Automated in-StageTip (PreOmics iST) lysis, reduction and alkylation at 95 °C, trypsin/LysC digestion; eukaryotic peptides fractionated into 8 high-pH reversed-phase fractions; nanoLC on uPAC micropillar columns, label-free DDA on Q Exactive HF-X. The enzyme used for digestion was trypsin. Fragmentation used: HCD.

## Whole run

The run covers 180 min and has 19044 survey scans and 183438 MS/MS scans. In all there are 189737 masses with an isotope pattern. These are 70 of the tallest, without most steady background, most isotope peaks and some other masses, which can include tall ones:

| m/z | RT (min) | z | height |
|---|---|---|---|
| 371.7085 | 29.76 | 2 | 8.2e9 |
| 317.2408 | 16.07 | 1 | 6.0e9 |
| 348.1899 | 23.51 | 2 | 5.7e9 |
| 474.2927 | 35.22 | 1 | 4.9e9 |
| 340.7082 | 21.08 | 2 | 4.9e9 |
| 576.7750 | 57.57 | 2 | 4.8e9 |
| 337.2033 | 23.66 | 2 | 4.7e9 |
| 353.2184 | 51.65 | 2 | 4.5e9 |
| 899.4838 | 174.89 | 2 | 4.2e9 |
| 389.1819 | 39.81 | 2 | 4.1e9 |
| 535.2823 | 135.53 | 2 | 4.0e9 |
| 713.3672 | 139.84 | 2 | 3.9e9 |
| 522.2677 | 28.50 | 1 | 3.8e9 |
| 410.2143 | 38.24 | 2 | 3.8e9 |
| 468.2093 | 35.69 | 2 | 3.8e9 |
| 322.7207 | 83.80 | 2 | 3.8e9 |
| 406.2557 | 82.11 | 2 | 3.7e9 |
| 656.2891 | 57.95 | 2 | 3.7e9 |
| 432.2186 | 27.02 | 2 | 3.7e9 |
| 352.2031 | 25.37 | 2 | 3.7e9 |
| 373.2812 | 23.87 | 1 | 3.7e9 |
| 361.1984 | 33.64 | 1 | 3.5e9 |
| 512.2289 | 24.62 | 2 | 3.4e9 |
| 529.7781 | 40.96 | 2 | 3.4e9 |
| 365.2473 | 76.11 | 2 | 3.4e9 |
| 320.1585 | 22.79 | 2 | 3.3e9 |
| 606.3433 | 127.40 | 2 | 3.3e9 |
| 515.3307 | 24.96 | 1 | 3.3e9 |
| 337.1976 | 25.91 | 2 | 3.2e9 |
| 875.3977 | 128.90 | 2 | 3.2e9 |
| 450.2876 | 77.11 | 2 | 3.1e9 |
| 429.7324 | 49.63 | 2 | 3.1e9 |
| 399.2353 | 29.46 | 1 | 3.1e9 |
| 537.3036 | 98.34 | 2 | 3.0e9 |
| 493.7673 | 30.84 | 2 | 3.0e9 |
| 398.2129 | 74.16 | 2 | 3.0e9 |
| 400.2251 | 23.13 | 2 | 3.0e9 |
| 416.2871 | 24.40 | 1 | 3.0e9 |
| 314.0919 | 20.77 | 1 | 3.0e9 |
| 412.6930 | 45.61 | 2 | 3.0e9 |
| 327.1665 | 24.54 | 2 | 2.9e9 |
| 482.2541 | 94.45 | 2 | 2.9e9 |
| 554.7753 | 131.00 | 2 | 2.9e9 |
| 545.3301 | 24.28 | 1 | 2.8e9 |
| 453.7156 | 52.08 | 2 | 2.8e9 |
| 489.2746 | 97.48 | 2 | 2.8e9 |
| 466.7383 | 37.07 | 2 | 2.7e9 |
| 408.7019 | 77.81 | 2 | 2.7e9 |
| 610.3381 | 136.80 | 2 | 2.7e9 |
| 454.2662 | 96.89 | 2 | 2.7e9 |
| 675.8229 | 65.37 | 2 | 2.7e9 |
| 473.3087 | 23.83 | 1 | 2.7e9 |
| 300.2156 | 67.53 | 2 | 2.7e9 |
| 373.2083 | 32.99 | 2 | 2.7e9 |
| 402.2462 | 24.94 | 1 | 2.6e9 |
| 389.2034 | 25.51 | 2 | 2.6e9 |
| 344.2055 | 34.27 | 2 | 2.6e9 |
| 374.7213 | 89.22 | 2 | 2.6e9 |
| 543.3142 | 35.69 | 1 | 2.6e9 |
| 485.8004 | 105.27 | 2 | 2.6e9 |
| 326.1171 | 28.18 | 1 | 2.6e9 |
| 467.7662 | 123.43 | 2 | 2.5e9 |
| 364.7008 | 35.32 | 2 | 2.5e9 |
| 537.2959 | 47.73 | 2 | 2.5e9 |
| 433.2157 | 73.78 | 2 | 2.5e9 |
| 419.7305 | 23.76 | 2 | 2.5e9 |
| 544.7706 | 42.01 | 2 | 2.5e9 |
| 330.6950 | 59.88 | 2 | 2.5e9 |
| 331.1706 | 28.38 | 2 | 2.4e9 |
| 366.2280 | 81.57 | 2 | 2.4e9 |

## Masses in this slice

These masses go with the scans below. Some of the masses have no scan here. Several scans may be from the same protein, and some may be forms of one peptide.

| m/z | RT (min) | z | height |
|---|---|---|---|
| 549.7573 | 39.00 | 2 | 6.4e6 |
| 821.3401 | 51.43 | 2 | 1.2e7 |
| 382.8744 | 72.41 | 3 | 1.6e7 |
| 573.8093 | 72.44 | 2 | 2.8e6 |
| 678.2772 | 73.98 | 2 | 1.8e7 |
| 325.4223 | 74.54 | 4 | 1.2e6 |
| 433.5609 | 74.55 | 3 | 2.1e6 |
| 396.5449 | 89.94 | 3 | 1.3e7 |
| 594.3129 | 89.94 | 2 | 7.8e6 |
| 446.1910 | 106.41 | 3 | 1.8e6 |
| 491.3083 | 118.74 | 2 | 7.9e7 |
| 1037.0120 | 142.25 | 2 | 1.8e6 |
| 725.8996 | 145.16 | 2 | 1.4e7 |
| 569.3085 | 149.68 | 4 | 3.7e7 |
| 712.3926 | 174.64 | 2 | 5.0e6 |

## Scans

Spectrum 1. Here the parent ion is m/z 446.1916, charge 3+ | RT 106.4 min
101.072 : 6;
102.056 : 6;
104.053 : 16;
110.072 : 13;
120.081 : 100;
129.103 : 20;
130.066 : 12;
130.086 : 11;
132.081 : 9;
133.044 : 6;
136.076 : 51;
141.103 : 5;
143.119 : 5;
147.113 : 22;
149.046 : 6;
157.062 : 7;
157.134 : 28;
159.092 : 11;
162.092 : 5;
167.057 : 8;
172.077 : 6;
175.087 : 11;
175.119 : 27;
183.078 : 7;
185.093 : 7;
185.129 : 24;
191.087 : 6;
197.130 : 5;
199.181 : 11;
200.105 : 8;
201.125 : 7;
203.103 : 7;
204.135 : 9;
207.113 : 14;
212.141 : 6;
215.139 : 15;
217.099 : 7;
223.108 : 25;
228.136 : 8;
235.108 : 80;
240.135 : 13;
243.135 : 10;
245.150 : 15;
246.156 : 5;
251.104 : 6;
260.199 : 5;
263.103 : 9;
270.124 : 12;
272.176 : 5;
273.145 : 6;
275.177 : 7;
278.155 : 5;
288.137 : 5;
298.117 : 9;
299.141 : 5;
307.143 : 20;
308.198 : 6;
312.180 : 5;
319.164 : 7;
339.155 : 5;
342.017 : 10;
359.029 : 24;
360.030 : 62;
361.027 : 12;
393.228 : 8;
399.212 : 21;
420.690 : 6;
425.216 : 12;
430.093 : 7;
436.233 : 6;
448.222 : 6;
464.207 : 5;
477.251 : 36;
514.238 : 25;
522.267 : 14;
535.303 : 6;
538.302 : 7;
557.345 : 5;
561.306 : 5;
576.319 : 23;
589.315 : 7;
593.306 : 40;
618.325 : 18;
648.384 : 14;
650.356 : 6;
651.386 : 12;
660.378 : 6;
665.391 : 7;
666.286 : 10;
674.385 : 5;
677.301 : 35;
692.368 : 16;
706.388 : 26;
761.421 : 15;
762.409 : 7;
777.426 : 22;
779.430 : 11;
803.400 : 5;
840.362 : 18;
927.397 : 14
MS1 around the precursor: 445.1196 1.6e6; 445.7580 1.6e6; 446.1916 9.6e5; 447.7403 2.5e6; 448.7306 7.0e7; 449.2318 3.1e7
What each peak is: 110.07 imm. H, 120.08 imm. F, 136.08 imm. Y, 175.12 y1, 235.11 a2, 263.10 b2, 312.18 y2, 339.16 y5++, 399.21 y3, 420.69 y6++, 464.21 y7++, 514.24 y4, 677.30 y5, 840.36 y6, 927.40 y7
Interpretation: DFFSYYDSHR [firm]

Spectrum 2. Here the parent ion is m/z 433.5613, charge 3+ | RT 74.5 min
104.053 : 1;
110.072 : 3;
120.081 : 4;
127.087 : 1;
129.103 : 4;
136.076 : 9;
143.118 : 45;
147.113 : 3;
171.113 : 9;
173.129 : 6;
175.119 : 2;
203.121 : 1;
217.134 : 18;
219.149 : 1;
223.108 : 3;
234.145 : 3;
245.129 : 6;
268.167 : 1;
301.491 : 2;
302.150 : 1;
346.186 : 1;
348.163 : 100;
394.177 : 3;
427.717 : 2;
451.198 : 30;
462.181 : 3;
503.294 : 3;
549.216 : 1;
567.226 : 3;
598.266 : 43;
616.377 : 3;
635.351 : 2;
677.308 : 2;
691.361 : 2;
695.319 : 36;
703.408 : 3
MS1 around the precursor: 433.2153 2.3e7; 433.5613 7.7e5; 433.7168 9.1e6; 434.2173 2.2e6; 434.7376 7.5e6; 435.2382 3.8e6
What each peak is: 104.05 imm. M, 110.07 imm. H, 136.08 imm. Y, 173.13 a2, 175.12 y1, 346.19 y5++, 427.72 y6++, 691.36 y5
Interpretation: SLMLYHEHLR [speculative]

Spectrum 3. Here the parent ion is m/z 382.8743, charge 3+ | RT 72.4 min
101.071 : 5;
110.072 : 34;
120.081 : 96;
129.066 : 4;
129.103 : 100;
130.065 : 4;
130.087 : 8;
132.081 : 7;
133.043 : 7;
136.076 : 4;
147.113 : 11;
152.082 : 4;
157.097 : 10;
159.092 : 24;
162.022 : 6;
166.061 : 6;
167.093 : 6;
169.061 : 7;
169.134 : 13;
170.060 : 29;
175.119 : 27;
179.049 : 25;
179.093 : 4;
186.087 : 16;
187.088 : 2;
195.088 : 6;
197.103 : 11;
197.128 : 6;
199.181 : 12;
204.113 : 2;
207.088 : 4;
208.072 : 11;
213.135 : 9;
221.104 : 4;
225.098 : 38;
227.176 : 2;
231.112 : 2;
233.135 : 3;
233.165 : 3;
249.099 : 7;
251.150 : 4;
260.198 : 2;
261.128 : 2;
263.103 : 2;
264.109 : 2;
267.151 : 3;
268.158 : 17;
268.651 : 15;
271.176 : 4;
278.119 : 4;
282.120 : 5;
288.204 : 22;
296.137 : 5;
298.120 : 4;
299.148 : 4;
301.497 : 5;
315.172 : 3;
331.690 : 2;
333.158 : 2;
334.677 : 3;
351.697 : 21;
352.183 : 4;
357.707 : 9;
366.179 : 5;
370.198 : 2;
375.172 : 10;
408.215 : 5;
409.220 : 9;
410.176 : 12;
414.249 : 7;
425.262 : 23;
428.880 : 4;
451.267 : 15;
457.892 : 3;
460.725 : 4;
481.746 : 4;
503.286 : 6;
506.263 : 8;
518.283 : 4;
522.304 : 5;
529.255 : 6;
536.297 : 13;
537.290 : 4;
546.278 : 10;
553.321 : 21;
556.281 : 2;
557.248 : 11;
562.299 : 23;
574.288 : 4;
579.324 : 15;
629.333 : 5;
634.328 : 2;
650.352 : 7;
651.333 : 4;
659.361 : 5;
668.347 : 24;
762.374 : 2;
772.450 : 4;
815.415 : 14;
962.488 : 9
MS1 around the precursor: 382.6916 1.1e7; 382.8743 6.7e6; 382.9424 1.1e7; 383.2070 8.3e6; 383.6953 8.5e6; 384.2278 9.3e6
What each peak is: 110.07 imm. H, 133.04 imm. C(cam), 179.05 y1, 199.18 a2, 227.18 b2, 278.12 y2, 375.17 y3, 460.73 y8++, 522.30 b5, 762.37 y6, 772.45 b7
Interpretation: IISAHIHPVC(cam) [fair]

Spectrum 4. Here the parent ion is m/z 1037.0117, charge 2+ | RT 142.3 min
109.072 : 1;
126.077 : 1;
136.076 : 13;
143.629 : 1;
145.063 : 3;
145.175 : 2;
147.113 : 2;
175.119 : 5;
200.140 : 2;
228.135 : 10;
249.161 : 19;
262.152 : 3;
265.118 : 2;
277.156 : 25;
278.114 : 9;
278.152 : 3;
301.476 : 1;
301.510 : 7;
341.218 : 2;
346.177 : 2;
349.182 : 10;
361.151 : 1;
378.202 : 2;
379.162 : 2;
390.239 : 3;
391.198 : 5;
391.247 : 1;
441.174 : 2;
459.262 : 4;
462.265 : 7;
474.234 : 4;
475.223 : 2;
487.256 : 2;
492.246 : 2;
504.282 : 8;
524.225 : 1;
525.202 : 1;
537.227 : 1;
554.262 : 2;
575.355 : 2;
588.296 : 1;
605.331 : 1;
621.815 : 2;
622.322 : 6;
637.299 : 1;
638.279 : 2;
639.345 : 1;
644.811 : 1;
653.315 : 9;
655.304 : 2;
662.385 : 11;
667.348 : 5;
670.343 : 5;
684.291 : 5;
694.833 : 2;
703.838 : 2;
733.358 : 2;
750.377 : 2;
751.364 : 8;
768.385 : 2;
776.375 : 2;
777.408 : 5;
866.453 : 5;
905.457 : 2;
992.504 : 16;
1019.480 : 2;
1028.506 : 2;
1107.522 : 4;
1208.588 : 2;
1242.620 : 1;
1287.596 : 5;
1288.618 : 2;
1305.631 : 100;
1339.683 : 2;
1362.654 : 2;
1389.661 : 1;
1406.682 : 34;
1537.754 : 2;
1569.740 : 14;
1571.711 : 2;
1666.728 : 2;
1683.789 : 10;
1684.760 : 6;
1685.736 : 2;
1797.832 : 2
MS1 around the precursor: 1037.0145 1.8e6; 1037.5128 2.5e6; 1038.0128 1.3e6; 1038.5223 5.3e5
What each peak is: 136.08 imm. Y, 175.12 y1, 200.14 LN-CO internal, 228.14 LN internal, 249.16 a2, 262.15 y2, 265.12 YT internal, 277.16 b2, 278.11 NY internal, 341.22 LLN internal, 349.18 y3, 361.15 NYT-H2O internal, 379.16 NYT internal, 390.24 b3, 391.20 LNY internal, 462.27 y4, 487.26 b4-NH3, 492.25 LNYT internal, 504.28 b4, 554.26 y10++, 575.36 y5, 644.81 y12-NH3++, 653.32 y12++, 662.39 y6, 667.35 b5, 694.83 y13-H2O++, 703.84 y13++, 750.38 b6-H2O, 751.36 b6-NH3, 768.39 b6, 776.38 y14-H2O++, 777.41 y7, 905.46 y8, 992.50 y9, 1028.51 parent-NH3++, 1107.52 y10, 1208.59 y11, 1287.60 y12-H2O, 1288.62 y12-NH3, 1305.63 y12, 1389.66 y13-NH3, 1406.68 y13, 1569.74 y14, 1666.73 y15-NH3, 1683.79 y15
Interpretation: YLLNYTPTDSQDSLLSSR [firm]

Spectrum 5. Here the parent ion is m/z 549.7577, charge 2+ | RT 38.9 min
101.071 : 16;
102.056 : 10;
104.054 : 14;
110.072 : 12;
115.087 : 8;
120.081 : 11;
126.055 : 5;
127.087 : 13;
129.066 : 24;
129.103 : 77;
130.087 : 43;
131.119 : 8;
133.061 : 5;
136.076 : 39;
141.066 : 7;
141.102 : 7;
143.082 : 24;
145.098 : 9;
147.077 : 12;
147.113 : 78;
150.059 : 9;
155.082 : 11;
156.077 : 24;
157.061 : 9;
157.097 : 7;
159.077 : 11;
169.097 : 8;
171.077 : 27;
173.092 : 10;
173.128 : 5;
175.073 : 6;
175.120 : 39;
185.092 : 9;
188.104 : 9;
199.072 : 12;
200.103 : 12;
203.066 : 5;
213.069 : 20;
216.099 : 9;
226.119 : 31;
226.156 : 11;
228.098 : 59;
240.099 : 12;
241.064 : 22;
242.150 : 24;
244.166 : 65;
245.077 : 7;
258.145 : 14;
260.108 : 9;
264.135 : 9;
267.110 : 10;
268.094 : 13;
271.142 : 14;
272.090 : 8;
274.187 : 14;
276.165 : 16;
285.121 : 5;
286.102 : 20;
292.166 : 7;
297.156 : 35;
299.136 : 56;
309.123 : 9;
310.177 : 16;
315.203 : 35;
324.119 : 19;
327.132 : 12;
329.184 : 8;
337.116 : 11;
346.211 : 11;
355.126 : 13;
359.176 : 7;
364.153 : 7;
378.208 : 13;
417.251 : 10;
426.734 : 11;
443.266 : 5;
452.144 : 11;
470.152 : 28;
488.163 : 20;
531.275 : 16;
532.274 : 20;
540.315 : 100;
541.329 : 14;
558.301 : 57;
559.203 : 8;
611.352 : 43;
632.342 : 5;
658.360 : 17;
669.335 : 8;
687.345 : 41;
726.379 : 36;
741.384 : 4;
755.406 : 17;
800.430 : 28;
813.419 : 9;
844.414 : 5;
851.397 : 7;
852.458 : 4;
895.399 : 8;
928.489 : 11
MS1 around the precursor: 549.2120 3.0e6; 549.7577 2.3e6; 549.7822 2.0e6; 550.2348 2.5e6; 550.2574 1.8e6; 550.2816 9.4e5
What each peak is: 101.07 imm. Q, 129.10 y1-H2O, 130.09 y1-NH3, 147.11 y1, 171.08 a2, 199.07 b2, 226.16 y2-H2O, 244.17 y2, 268.09 b3-H2O, 286.10 b3, 297.16 APQ internal, 315.20 y3, 355.13 b4-H2O, 443.27 y4, 470.15 b5-H2O, 488.16 b5, 540.32 y5, 559.20 b6, 611.35 y6, 726.38 y7, 813.42 y8
Interpretation: (pyro)-QSSSDAPQAPK [firm]

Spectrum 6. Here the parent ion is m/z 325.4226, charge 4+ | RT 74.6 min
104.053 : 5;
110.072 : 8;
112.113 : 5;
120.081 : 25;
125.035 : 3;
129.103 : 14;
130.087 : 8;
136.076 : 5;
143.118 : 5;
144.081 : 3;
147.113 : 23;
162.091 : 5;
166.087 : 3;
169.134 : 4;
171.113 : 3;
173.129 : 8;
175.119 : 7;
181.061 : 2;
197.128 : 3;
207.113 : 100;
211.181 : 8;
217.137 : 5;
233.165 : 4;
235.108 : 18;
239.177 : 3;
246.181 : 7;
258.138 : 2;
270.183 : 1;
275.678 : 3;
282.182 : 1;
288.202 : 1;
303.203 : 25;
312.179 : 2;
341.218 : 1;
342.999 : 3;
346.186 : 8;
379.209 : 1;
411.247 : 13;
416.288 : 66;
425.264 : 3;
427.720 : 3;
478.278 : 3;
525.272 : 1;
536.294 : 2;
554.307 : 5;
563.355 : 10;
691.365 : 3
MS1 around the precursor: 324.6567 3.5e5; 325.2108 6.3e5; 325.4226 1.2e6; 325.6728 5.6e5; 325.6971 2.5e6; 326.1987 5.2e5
What each peak is: 104.05 imm. M, 110.07 imm. H, 136.08 imm. Y, 173.13 a2, 175.12 y1, 288.20 y2, 346.19 y5++, 425.26 y3, 427.72 y6++, 536.29 y4-H2O, 554.31 y4, 691.37 y5
Interpretation: SLMLYHEHLR [good]

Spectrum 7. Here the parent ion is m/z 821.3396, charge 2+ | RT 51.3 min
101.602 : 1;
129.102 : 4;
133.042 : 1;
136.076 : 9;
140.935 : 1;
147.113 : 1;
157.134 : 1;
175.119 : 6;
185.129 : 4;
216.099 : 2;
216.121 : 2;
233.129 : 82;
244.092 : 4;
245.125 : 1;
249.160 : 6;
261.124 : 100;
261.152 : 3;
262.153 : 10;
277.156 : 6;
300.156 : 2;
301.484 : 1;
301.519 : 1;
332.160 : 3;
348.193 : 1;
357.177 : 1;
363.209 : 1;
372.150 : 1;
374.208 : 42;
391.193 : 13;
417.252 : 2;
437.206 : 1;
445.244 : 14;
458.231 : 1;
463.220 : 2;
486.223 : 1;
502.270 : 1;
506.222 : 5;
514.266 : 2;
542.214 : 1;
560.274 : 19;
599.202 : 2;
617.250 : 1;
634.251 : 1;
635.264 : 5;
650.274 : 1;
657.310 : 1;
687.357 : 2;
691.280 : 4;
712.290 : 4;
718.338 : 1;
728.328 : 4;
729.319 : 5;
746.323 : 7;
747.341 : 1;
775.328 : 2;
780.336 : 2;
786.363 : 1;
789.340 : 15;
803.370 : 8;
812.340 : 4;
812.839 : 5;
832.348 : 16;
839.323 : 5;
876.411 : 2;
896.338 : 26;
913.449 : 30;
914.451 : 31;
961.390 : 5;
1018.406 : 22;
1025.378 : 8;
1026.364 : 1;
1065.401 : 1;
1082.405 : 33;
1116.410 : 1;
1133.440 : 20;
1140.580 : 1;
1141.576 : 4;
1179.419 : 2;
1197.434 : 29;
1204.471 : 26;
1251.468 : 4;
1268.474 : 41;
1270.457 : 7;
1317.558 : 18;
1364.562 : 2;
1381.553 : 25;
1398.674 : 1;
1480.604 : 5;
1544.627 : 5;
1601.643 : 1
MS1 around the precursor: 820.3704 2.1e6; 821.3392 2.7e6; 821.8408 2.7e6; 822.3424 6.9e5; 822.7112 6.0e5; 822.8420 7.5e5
What each peak is: 136.08 imm. Y, 157.13 LA-CO internal, 175.12 y1, 185.13 LA internal, 233.13 a2, 244.09 ADG internal, 245.13 y2-NH3, 249.16 YL-CO internal, 261.12 b2, 262.15 y2, 277.16 YL internal, 300.16 LAD internal, 348.19 YLA internal, 357.18 LADG internal, 374.21 b3, 391.19 y3, 417.25 a4, 445.24 b4, 463.22 YLAD internal, 506.22 y4, 560.27 b5, 617.25 y5-H2O, 635.26 y5, 691.28 y13++, 728.33 b7-H2O, 775.33 y7-CH4SO, 789.34 parent-CH4SO++, 803.37 b8, 812.34 parent-H2O++, 812.84 parent-H2O++ 13C, 832.35 y8-CH4SO, 839.32 y7, 896.34 y8, 961.39 y9-CH4SO, 1018.41 y10-CH4SO, 1025.38 y9, 1082.41 y10, 1133.44 y11-CH4SO, 1179.42 y11-H2O, 1197.43 y11, 1204.47 y12-CH4SO, 1251.47 b12, 1268.47 y12, 1317.56 y13-CH4SO, 1381.55 y13, 1544.63 y14
Interpretation: PYLADGEGGM(ox)EDESR [firm]

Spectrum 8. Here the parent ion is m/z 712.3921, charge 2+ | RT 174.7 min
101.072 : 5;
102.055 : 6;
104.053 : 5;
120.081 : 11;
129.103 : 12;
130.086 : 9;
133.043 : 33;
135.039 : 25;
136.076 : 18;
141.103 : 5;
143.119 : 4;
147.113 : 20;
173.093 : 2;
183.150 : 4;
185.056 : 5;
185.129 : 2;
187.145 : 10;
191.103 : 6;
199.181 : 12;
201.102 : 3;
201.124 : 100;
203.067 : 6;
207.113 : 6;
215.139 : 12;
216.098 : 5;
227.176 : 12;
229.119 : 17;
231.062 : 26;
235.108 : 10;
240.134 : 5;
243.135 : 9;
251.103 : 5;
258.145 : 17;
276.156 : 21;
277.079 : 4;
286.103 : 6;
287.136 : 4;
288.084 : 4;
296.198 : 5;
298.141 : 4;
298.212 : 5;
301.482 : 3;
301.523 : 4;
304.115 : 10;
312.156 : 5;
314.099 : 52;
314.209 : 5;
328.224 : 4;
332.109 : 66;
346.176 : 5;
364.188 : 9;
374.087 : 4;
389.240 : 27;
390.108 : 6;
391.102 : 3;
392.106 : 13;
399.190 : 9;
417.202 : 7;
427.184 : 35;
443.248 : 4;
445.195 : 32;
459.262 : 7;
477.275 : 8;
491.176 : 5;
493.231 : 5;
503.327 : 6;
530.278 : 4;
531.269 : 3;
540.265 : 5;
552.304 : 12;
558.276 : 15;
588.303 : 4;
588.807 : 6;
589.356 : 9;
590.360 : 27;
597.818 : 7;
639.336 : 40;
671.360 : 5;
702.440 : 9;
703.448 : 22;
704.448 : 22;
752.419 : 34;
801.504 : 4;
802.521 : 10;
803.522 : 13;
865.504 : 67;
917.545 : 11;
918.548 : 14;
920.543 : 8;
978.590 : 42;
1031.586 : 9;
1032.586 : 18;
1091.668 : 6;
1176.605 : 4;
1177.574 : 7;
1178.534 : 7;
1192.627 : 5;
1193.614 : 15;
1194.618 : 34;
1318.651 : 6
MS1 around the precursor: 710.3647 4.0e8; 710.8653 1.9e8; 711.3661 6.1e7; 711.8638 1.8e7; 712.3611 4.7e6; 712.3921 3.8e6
What each peak is: 102.06 imm. E, 129.10 y1-H2O, 130.09 y1-NH3, 136.08 imm. Y, 147.11 y1, 187.15 TL-CO internal, 199.18 LI-CO internal, 201.12 IS internal, 203.07 a2, 215.14 TL internal, 227.18 LI internal, 231.06 b2, 243.14 LE internal, 251.10 SY internal, 258.15 y2-H2O, 276.16 y2, 296.20 LIS-H2O internal, 304.12 a3, 314.10 b3-H2O, 314.21 LIS internal, 328.22 TLI internal, 332.11 b3, 346.18 ISY-H2O internal, 364.19 ISY internal, 389.24 y3, 427.18 b4-H2O, 443.25 DTLI internal, 445.20 b4, 477.28 LISY internal, 493.23 SYLE internal, 540.27 b5-H2O, 552.30 y4, 558.28 b5, 639.34 y5, 671.36 b6, 752.42 y6, 865.50 y7, 978.59 y8, 1091.67 y9
Interpretation: DDTLILISYLEK at M+1 [firm]

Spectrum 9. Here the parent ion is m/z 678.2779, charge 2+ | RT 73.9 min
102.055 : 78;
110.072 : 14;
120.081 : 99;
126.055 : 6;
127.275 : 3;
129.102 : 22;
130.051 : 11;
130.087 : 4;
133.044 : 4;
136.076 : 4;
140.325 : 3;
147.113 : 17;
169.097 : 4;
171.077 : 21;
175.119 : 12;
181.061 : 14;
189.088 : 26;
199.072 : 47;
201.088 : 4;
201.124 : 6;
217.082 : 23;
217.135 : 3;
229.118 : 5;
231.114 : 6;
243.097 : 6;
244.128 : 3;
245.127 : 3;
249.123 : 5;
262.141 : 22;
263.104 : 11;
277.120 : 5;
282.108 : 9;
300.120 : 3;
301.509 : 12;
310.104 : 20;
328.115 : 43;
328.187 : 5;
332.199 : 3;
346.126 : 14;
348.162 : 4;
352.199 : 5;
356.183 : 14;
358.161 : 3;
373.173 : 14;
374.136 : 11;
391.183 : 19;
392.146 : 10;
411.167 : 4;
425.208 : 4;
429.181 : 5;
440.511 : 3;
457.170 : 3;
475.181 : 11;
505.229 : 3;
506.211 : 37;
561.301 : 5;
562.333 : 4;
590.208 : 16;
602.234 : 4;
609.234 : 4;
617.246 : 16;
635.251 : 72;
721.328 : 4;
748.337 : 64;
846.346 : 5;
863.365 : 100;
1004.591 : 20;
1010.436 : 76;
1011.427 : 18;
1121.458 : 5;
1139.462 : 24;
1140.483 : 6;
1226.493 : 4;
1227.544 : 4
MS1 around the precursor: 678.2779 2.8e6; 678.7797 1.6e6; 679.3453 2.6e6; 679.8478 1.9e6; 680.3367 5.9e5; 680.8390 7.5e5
What each peak is: 102.06 a1, 120.08 imm. F, 129.10 y1-H2O, 130.09 y1-NH3, 147.11 y1, 189.09 a2, 199.07 b2-H2O, 201.12 DI-CO internal, 217.08 b2, 229.12 DI internal, 244.13 y2-H2O, 249.12 EF-CO internal, 262.14 y2, 263.10 FD internal, 277.12 EF internal, 328.12 b3-H2O, 346.13 b3, 358.16 DIE internal, 373.17 y3-H2O, 374.14 EFD-H2O internal, 391.18 y3, 392.15 EFD internal, 475.18 b4-H2O, 505.23 EFDI internal, 506.21 y4, 590.21 b5-H2O, 617.25 y5-H2O, 635.25 y5, 748.34 y6, 846.35 y7-NH3, 863.37 y7, 1010.44 y8, 1121.46 y9-H2O, 1139.46 y9, 1226.49 y10
Interpretation: ESEFDIEDEDK [firm]

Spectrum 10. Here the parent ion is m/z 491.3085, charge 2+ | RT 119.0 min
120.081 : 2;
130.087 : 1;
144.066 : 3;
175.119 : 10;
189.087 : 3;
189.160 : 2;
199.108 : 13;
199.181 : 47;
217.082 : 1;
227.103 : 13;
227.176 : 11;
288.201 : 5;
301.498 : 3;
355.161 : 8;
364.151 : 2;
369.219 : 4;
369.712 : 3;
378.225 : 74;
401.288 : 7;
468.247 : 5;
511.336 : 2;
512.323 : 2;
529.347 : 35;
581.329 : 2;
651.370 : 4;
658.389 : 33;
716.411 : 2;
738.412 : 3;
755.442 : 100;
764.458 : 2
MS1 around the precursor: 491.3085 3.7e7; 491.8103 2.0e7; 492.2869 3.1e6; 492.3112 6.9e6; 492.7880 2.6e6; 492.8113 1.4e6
What each peak is: 175.12 y1, 199.11 PE-CO internal, 199.18 a2, 227.10 PE internal, 227.18 b2, 288.20 y2, 355.16 PEQ internal, 369.22 y6-H2O++, 369.71 y6-NH3++, 378.23 y6++, 401.29 y3, 468.25 LPEQ internal, 511.34 y4-H2O, 512.32 y4-NH3, 529.35 y4, 581.33 b5, 658.39 y5, 738.41 y6-NH3, 755.44 y6
Interpretation: LLPEQLIR [good]

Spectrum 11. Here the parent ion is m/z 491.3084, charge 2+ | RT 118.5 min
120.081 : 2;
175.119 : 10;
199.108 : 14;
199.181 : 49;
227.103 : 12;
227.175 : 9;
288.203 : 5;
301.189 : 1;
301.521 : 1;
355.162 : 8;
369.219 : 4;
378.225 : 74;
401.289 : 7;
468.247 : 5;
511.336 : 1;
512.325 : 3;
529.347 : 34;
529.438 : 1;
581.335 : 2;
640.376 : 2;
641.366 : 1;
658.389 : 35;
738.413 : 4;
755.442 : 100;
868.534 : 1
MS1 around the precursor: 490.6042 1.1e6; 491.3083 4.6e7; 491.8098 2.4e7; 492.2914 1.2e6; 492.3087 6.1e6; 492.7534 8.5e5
Same precursor as scan 10. The peaks in common include scan 10's b5, y1, y2, y3, y4, y5, y6 and y6++.
What each peak is: 175.12 y1, 199.11 PE-CO internal, 199.18 a2, 227.10 PE internal, 227.18 b2, 288.20 y2, 355.16 PEQ internal, 369.22 y6-H2O++, 378.23 y6++, 401.29 y3, 468.25 LPEQ internal, 511.34 y4-H2O, 512.33 y4-NH3, 529.35 y4, 581.34 b5, 640.38 y5-H2O, 641.37 y5-NH3, 658.39 y5, 738.41 y6-NH3, 755.44 y6, 868.53 y7
Interpretation: LLPEQLIR [firm]

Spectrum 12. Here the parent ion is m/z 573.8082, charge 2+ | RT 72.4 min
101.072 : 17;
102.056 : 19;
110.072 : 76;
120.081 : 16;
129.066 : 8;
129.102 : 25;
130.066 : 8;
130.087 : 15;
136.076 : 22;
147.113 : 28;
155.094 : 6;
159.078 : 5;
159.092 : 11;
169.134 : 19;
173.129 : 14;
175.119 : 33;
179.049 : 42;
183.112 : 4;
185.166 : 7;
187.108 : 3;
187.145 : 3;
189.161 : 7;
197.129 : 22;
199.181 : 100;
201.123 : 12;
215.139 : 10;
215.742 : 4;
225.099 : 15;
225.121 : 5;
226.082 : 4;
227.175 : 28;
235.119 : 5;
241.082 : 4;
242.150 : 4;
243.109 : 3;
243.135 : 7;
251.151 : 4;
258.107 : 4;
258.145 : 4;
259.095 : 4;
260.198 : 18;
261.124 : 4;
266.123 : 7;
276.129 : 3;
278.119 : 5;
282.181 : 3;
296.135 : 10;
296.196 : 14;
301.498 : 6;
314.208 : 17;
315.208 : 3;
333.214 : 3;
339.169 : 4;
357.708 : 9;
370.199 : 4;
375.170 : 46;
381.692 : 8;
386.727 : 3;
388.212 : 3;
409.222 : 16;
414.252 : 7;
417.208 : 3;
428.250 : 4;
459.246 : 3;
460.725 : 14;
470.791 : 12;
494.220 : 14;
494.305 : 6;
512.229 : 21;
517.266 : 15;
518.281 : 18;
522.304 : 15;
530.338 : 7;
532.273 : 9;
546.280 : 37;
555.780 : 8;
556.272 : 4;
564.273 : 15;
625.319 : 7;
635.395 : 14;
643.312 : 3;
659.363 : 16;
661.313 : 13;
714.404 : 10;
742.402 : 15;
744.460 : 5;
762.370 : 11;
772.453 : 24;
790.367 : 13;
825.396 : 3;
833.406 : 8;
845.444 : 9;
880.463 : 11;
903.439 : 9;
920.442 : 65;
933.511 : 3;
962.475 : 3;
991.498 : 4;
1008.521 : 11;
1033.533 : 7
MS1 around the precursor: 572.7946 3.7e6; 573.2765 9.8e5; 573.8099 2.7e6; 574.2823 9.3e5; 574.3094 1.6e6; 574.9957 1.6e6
What each peak is: 110.07 imm. H, 159.08 SA internal, 169.13 PV-CO internal, 173.13 IS-CO internal, 179.05 y1, 183.11 IS-H2O internal, 197.13 PV internal, 199.18 a2, 201.12 IS internal, 227.18 b2, 235.12 HP internal, 251.15 HI internal, 278.12 y2, 296.14 SAH internal, 296.20 b3-H2O, 314.21 b3, 375.17 y3, 381.69 y6++, 386.73 b7++, 388.21 HIH internal, 409.22 ISAH internal, 417.21 y7++, 459.25 AHIH internal, 460.73 y8++, 494.22 y4-H2O, 512.23 y4, 517.27 y9++, 522.30 b5, 625.32 y5, 635.40 b6, 762.37 y6, 772.45 b7, 833.41 y7, 920.44 y8, 1033.53 y9
Interpretation: IISAHIHPVC(cam) [firm]

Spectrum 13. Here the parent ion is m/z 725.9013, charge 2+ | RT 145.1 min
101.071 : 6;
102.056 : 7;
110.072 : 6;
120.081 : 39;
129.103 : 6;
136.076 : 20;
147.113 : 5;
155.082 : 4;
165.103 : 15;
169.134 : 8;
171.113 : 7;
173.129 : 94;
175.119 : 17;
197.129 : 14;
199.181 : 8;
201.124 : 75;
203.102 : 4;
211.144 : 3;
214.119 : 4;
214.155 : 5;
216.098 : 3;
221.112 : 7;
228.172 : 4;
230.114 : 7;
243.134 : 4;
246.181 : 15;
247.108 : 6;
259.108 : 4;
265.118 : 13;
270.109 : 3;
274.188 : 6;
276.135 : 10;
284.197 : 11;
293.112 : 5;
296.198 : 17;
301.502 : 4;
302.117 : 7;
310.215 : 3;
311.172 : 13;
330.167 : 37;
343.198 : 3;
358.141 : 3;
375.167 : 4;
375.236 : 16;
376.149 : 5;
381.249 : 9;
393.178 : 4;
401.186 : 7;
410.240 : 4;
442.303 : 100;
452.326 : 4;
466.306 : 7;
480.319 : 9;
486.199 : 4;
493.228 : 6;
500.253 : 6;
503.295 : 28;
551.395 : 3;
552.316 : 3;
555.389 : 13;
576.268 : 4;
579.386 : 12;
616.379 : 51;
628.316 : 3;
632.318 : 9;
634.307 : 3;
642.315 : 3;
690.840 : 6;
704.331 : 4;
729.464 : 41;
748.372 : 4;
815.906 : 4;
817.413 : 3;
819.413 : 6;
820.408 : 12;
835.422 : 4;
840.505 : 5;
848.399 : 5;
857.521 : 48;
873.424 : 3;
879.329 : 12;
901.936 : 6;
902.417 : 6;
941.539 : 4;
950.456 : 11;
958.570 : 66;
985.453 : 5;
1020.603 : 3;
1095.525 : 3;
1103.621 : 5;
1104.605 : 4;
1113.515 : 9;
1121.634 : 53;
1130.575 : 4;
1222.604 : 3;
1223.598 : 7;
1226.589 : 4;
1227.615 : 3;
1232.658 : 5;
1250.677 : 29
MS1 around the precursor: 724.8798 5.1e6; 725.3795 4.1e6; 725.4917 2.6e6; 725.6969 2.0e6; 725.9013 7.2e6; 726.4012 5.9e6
What each peak is: 101.07 imm. Q, 102.06 imm. E, 136.08 imm. Y, 173.13 a2, 175.12 y1, 201.12 b2, 230.11 TQ internal, 243.13 LE internal, 247.11 YT-H2O internal, 265.12 YT internal, 274.19 y2, 293.11 EY internal, 330.17 b3, 343.20 TQI internal, 375.17 YTQ-H2O internal, 375.24 y3, 393.18 YTQ internal, 493.23 b4, 503.30 y4, 552.32 y9-H2O++, 576.27 b5-H2O, 616.38 y5, 704.33 b6-H2O, 729.46 y6, 817.41 b7-H2O, 835.42 b7, 857.52 y7, 941.54 y8-NH3, 958.57 y8, 1103.62 y9-H2O, 1104.61 y9-NH3, 1121.63 y9, 1232.66 y10-H2O, 1250.68 y10
Interpretation: SLEYTQILQTVR [firm]

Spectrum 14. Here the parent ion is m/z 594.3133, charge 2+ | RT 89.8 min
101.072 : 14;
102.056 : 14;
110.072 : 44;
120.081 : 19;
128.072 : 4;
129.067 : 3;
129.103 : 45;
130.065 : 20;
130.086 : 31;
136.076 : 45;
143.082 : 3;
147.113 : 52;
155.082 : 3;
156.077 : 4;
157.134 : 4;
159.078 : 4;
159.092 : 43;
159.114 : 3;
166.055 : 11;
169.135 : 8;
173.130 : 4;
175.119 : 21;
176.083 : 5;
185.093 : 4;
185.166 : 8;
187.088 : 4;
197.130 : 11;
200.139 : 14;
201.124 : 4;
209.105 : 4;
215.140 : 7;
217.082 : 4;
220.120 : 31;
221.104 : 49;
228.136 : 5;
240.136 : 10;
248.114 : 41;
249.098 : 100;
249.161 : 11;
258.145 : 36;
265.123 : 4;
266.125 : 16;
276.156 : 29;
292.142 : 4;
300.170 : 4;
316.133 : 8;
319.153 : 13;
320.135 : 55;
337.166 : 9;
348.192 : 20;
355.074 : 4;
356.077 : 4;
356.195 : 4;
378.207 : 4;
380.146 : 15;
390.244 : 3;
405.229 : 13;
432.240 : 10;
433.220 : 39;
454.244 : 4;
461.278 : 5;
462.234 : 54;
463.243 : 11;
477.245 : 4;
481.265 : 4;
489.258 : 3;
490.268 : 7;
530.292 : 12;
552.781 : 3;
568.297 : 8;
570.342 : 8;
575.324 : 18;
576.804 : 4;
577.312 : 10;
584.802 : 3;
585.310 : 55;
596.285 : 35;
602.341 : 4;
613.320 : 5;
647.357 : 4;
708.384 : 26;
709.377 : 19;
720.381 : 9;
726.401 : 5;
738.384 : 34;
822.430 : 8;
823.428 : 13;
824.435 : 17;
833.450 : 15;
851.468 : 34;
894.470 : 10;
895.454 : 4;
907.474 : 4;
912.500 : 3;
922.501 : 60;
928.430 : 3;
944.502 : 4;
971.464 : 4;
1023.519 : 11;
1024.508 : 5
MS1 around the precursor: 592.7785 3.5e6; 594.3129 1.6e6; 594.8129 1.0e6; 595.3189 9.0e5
What each peak is: 101.07 a1, 102.06 imm. E, 110.07 imm. H, 129.10 y1-H2O, 130.09 y1-NH3, 136.08 imm. Y, 147.11 y1, 159.09 imm. W, 209.11 HA internal, 248.11 b2-H2O, 249.10 b2-NH3, 258.15 y2-H2O, 266.13 b2, 276.16 y2, 300.17 IW internal, 319.15 b3-H2O, 320.14 b3-NH3, 337.17 b3, 348.19 ALY internal, 432.24 b4-H2O, 433.22 b4-NH3, 461.28 ALYI internal, 462.23 y3, 530.29 y8++, 575.32 y4, 585.31 parent-H2O++, 596.29 b5-NH3, 613.32 b5, 708.38 b6-H2O, 709.38 b6-NH3, 720.38 y5-H2O, 726.40 b6, 738.38 y5, 833.45 y6-H2O, 851.47 y6, 894.47 b7-H2O, 895.45 b7-NH3, 922.50 y7, 1023.52 b8-H2O, 1024.51 b8-NH3
Interpretation: QHALYIWEK [firm]

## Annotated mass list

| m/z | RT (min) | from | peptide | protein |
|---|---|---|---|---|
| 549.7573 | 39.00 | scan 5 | (pyro)-QSSSDAPQAPK | RBBP5 |
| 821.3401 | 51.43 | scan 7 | PYLADGEGGM(ox)EDESR | NUP205 |
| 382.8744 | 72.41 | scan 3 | IISAHIHPVC(cam) (uncertain) | RBBP5, if the peptide is right |
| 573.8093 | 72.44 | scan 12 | IISAHIHPVC(cam) | RBBP5 |
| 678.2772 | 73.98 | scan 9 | ESEFDIEDEDK | RBBP5 |
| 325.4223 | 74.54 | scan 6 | SLMLYHEHLR | NUP205 |
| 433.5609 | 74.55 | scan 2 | SLMLYHEHLR (only a guess) | NUP205, if the peptide is right |
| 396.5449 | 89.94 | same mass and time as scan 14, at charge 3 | QHALYIWEK | RBBP5 |
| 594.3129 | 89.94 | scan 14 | QHALYIWEK | RBBP5 |
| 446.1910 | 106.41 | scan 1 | DFFSYYDSHR | NUP205 |
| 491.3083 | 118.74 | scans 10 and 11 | LLPEQLIR | NUP205 |
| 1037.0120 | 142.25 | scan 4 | YLLNYTPTDSQDSLLSSR | NUP205 |
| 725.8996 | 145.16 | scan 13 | SLEYTQILQTVR | NUP205 |
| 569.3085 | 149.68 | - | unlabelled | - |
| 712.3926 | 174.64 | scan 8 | DDTLILISYLEK at M+1 | NUP205 |

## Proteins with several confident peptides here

- Scans 1, 4, 6, 7, 8, 10, 11 and 13: 7 peptides of Nucleoporin 205 (NUP205, E1BV83). These scans cover residues 85-92, 244-255, 561-570, 666-677, 1151-1165, 1827-1836 and 1913-1930 of its 2014 residues. Scan 2 may belong here too.
- Scans 5, 9, 12 and 14: 4 peptides of Retinoblastoma-binding protein 5 (RBBP5, Q5ZLX3). These scans cover residues 61-70, 273-281, 349-359 and 439-449 of its 539 residues. Scan 3 may belong here too.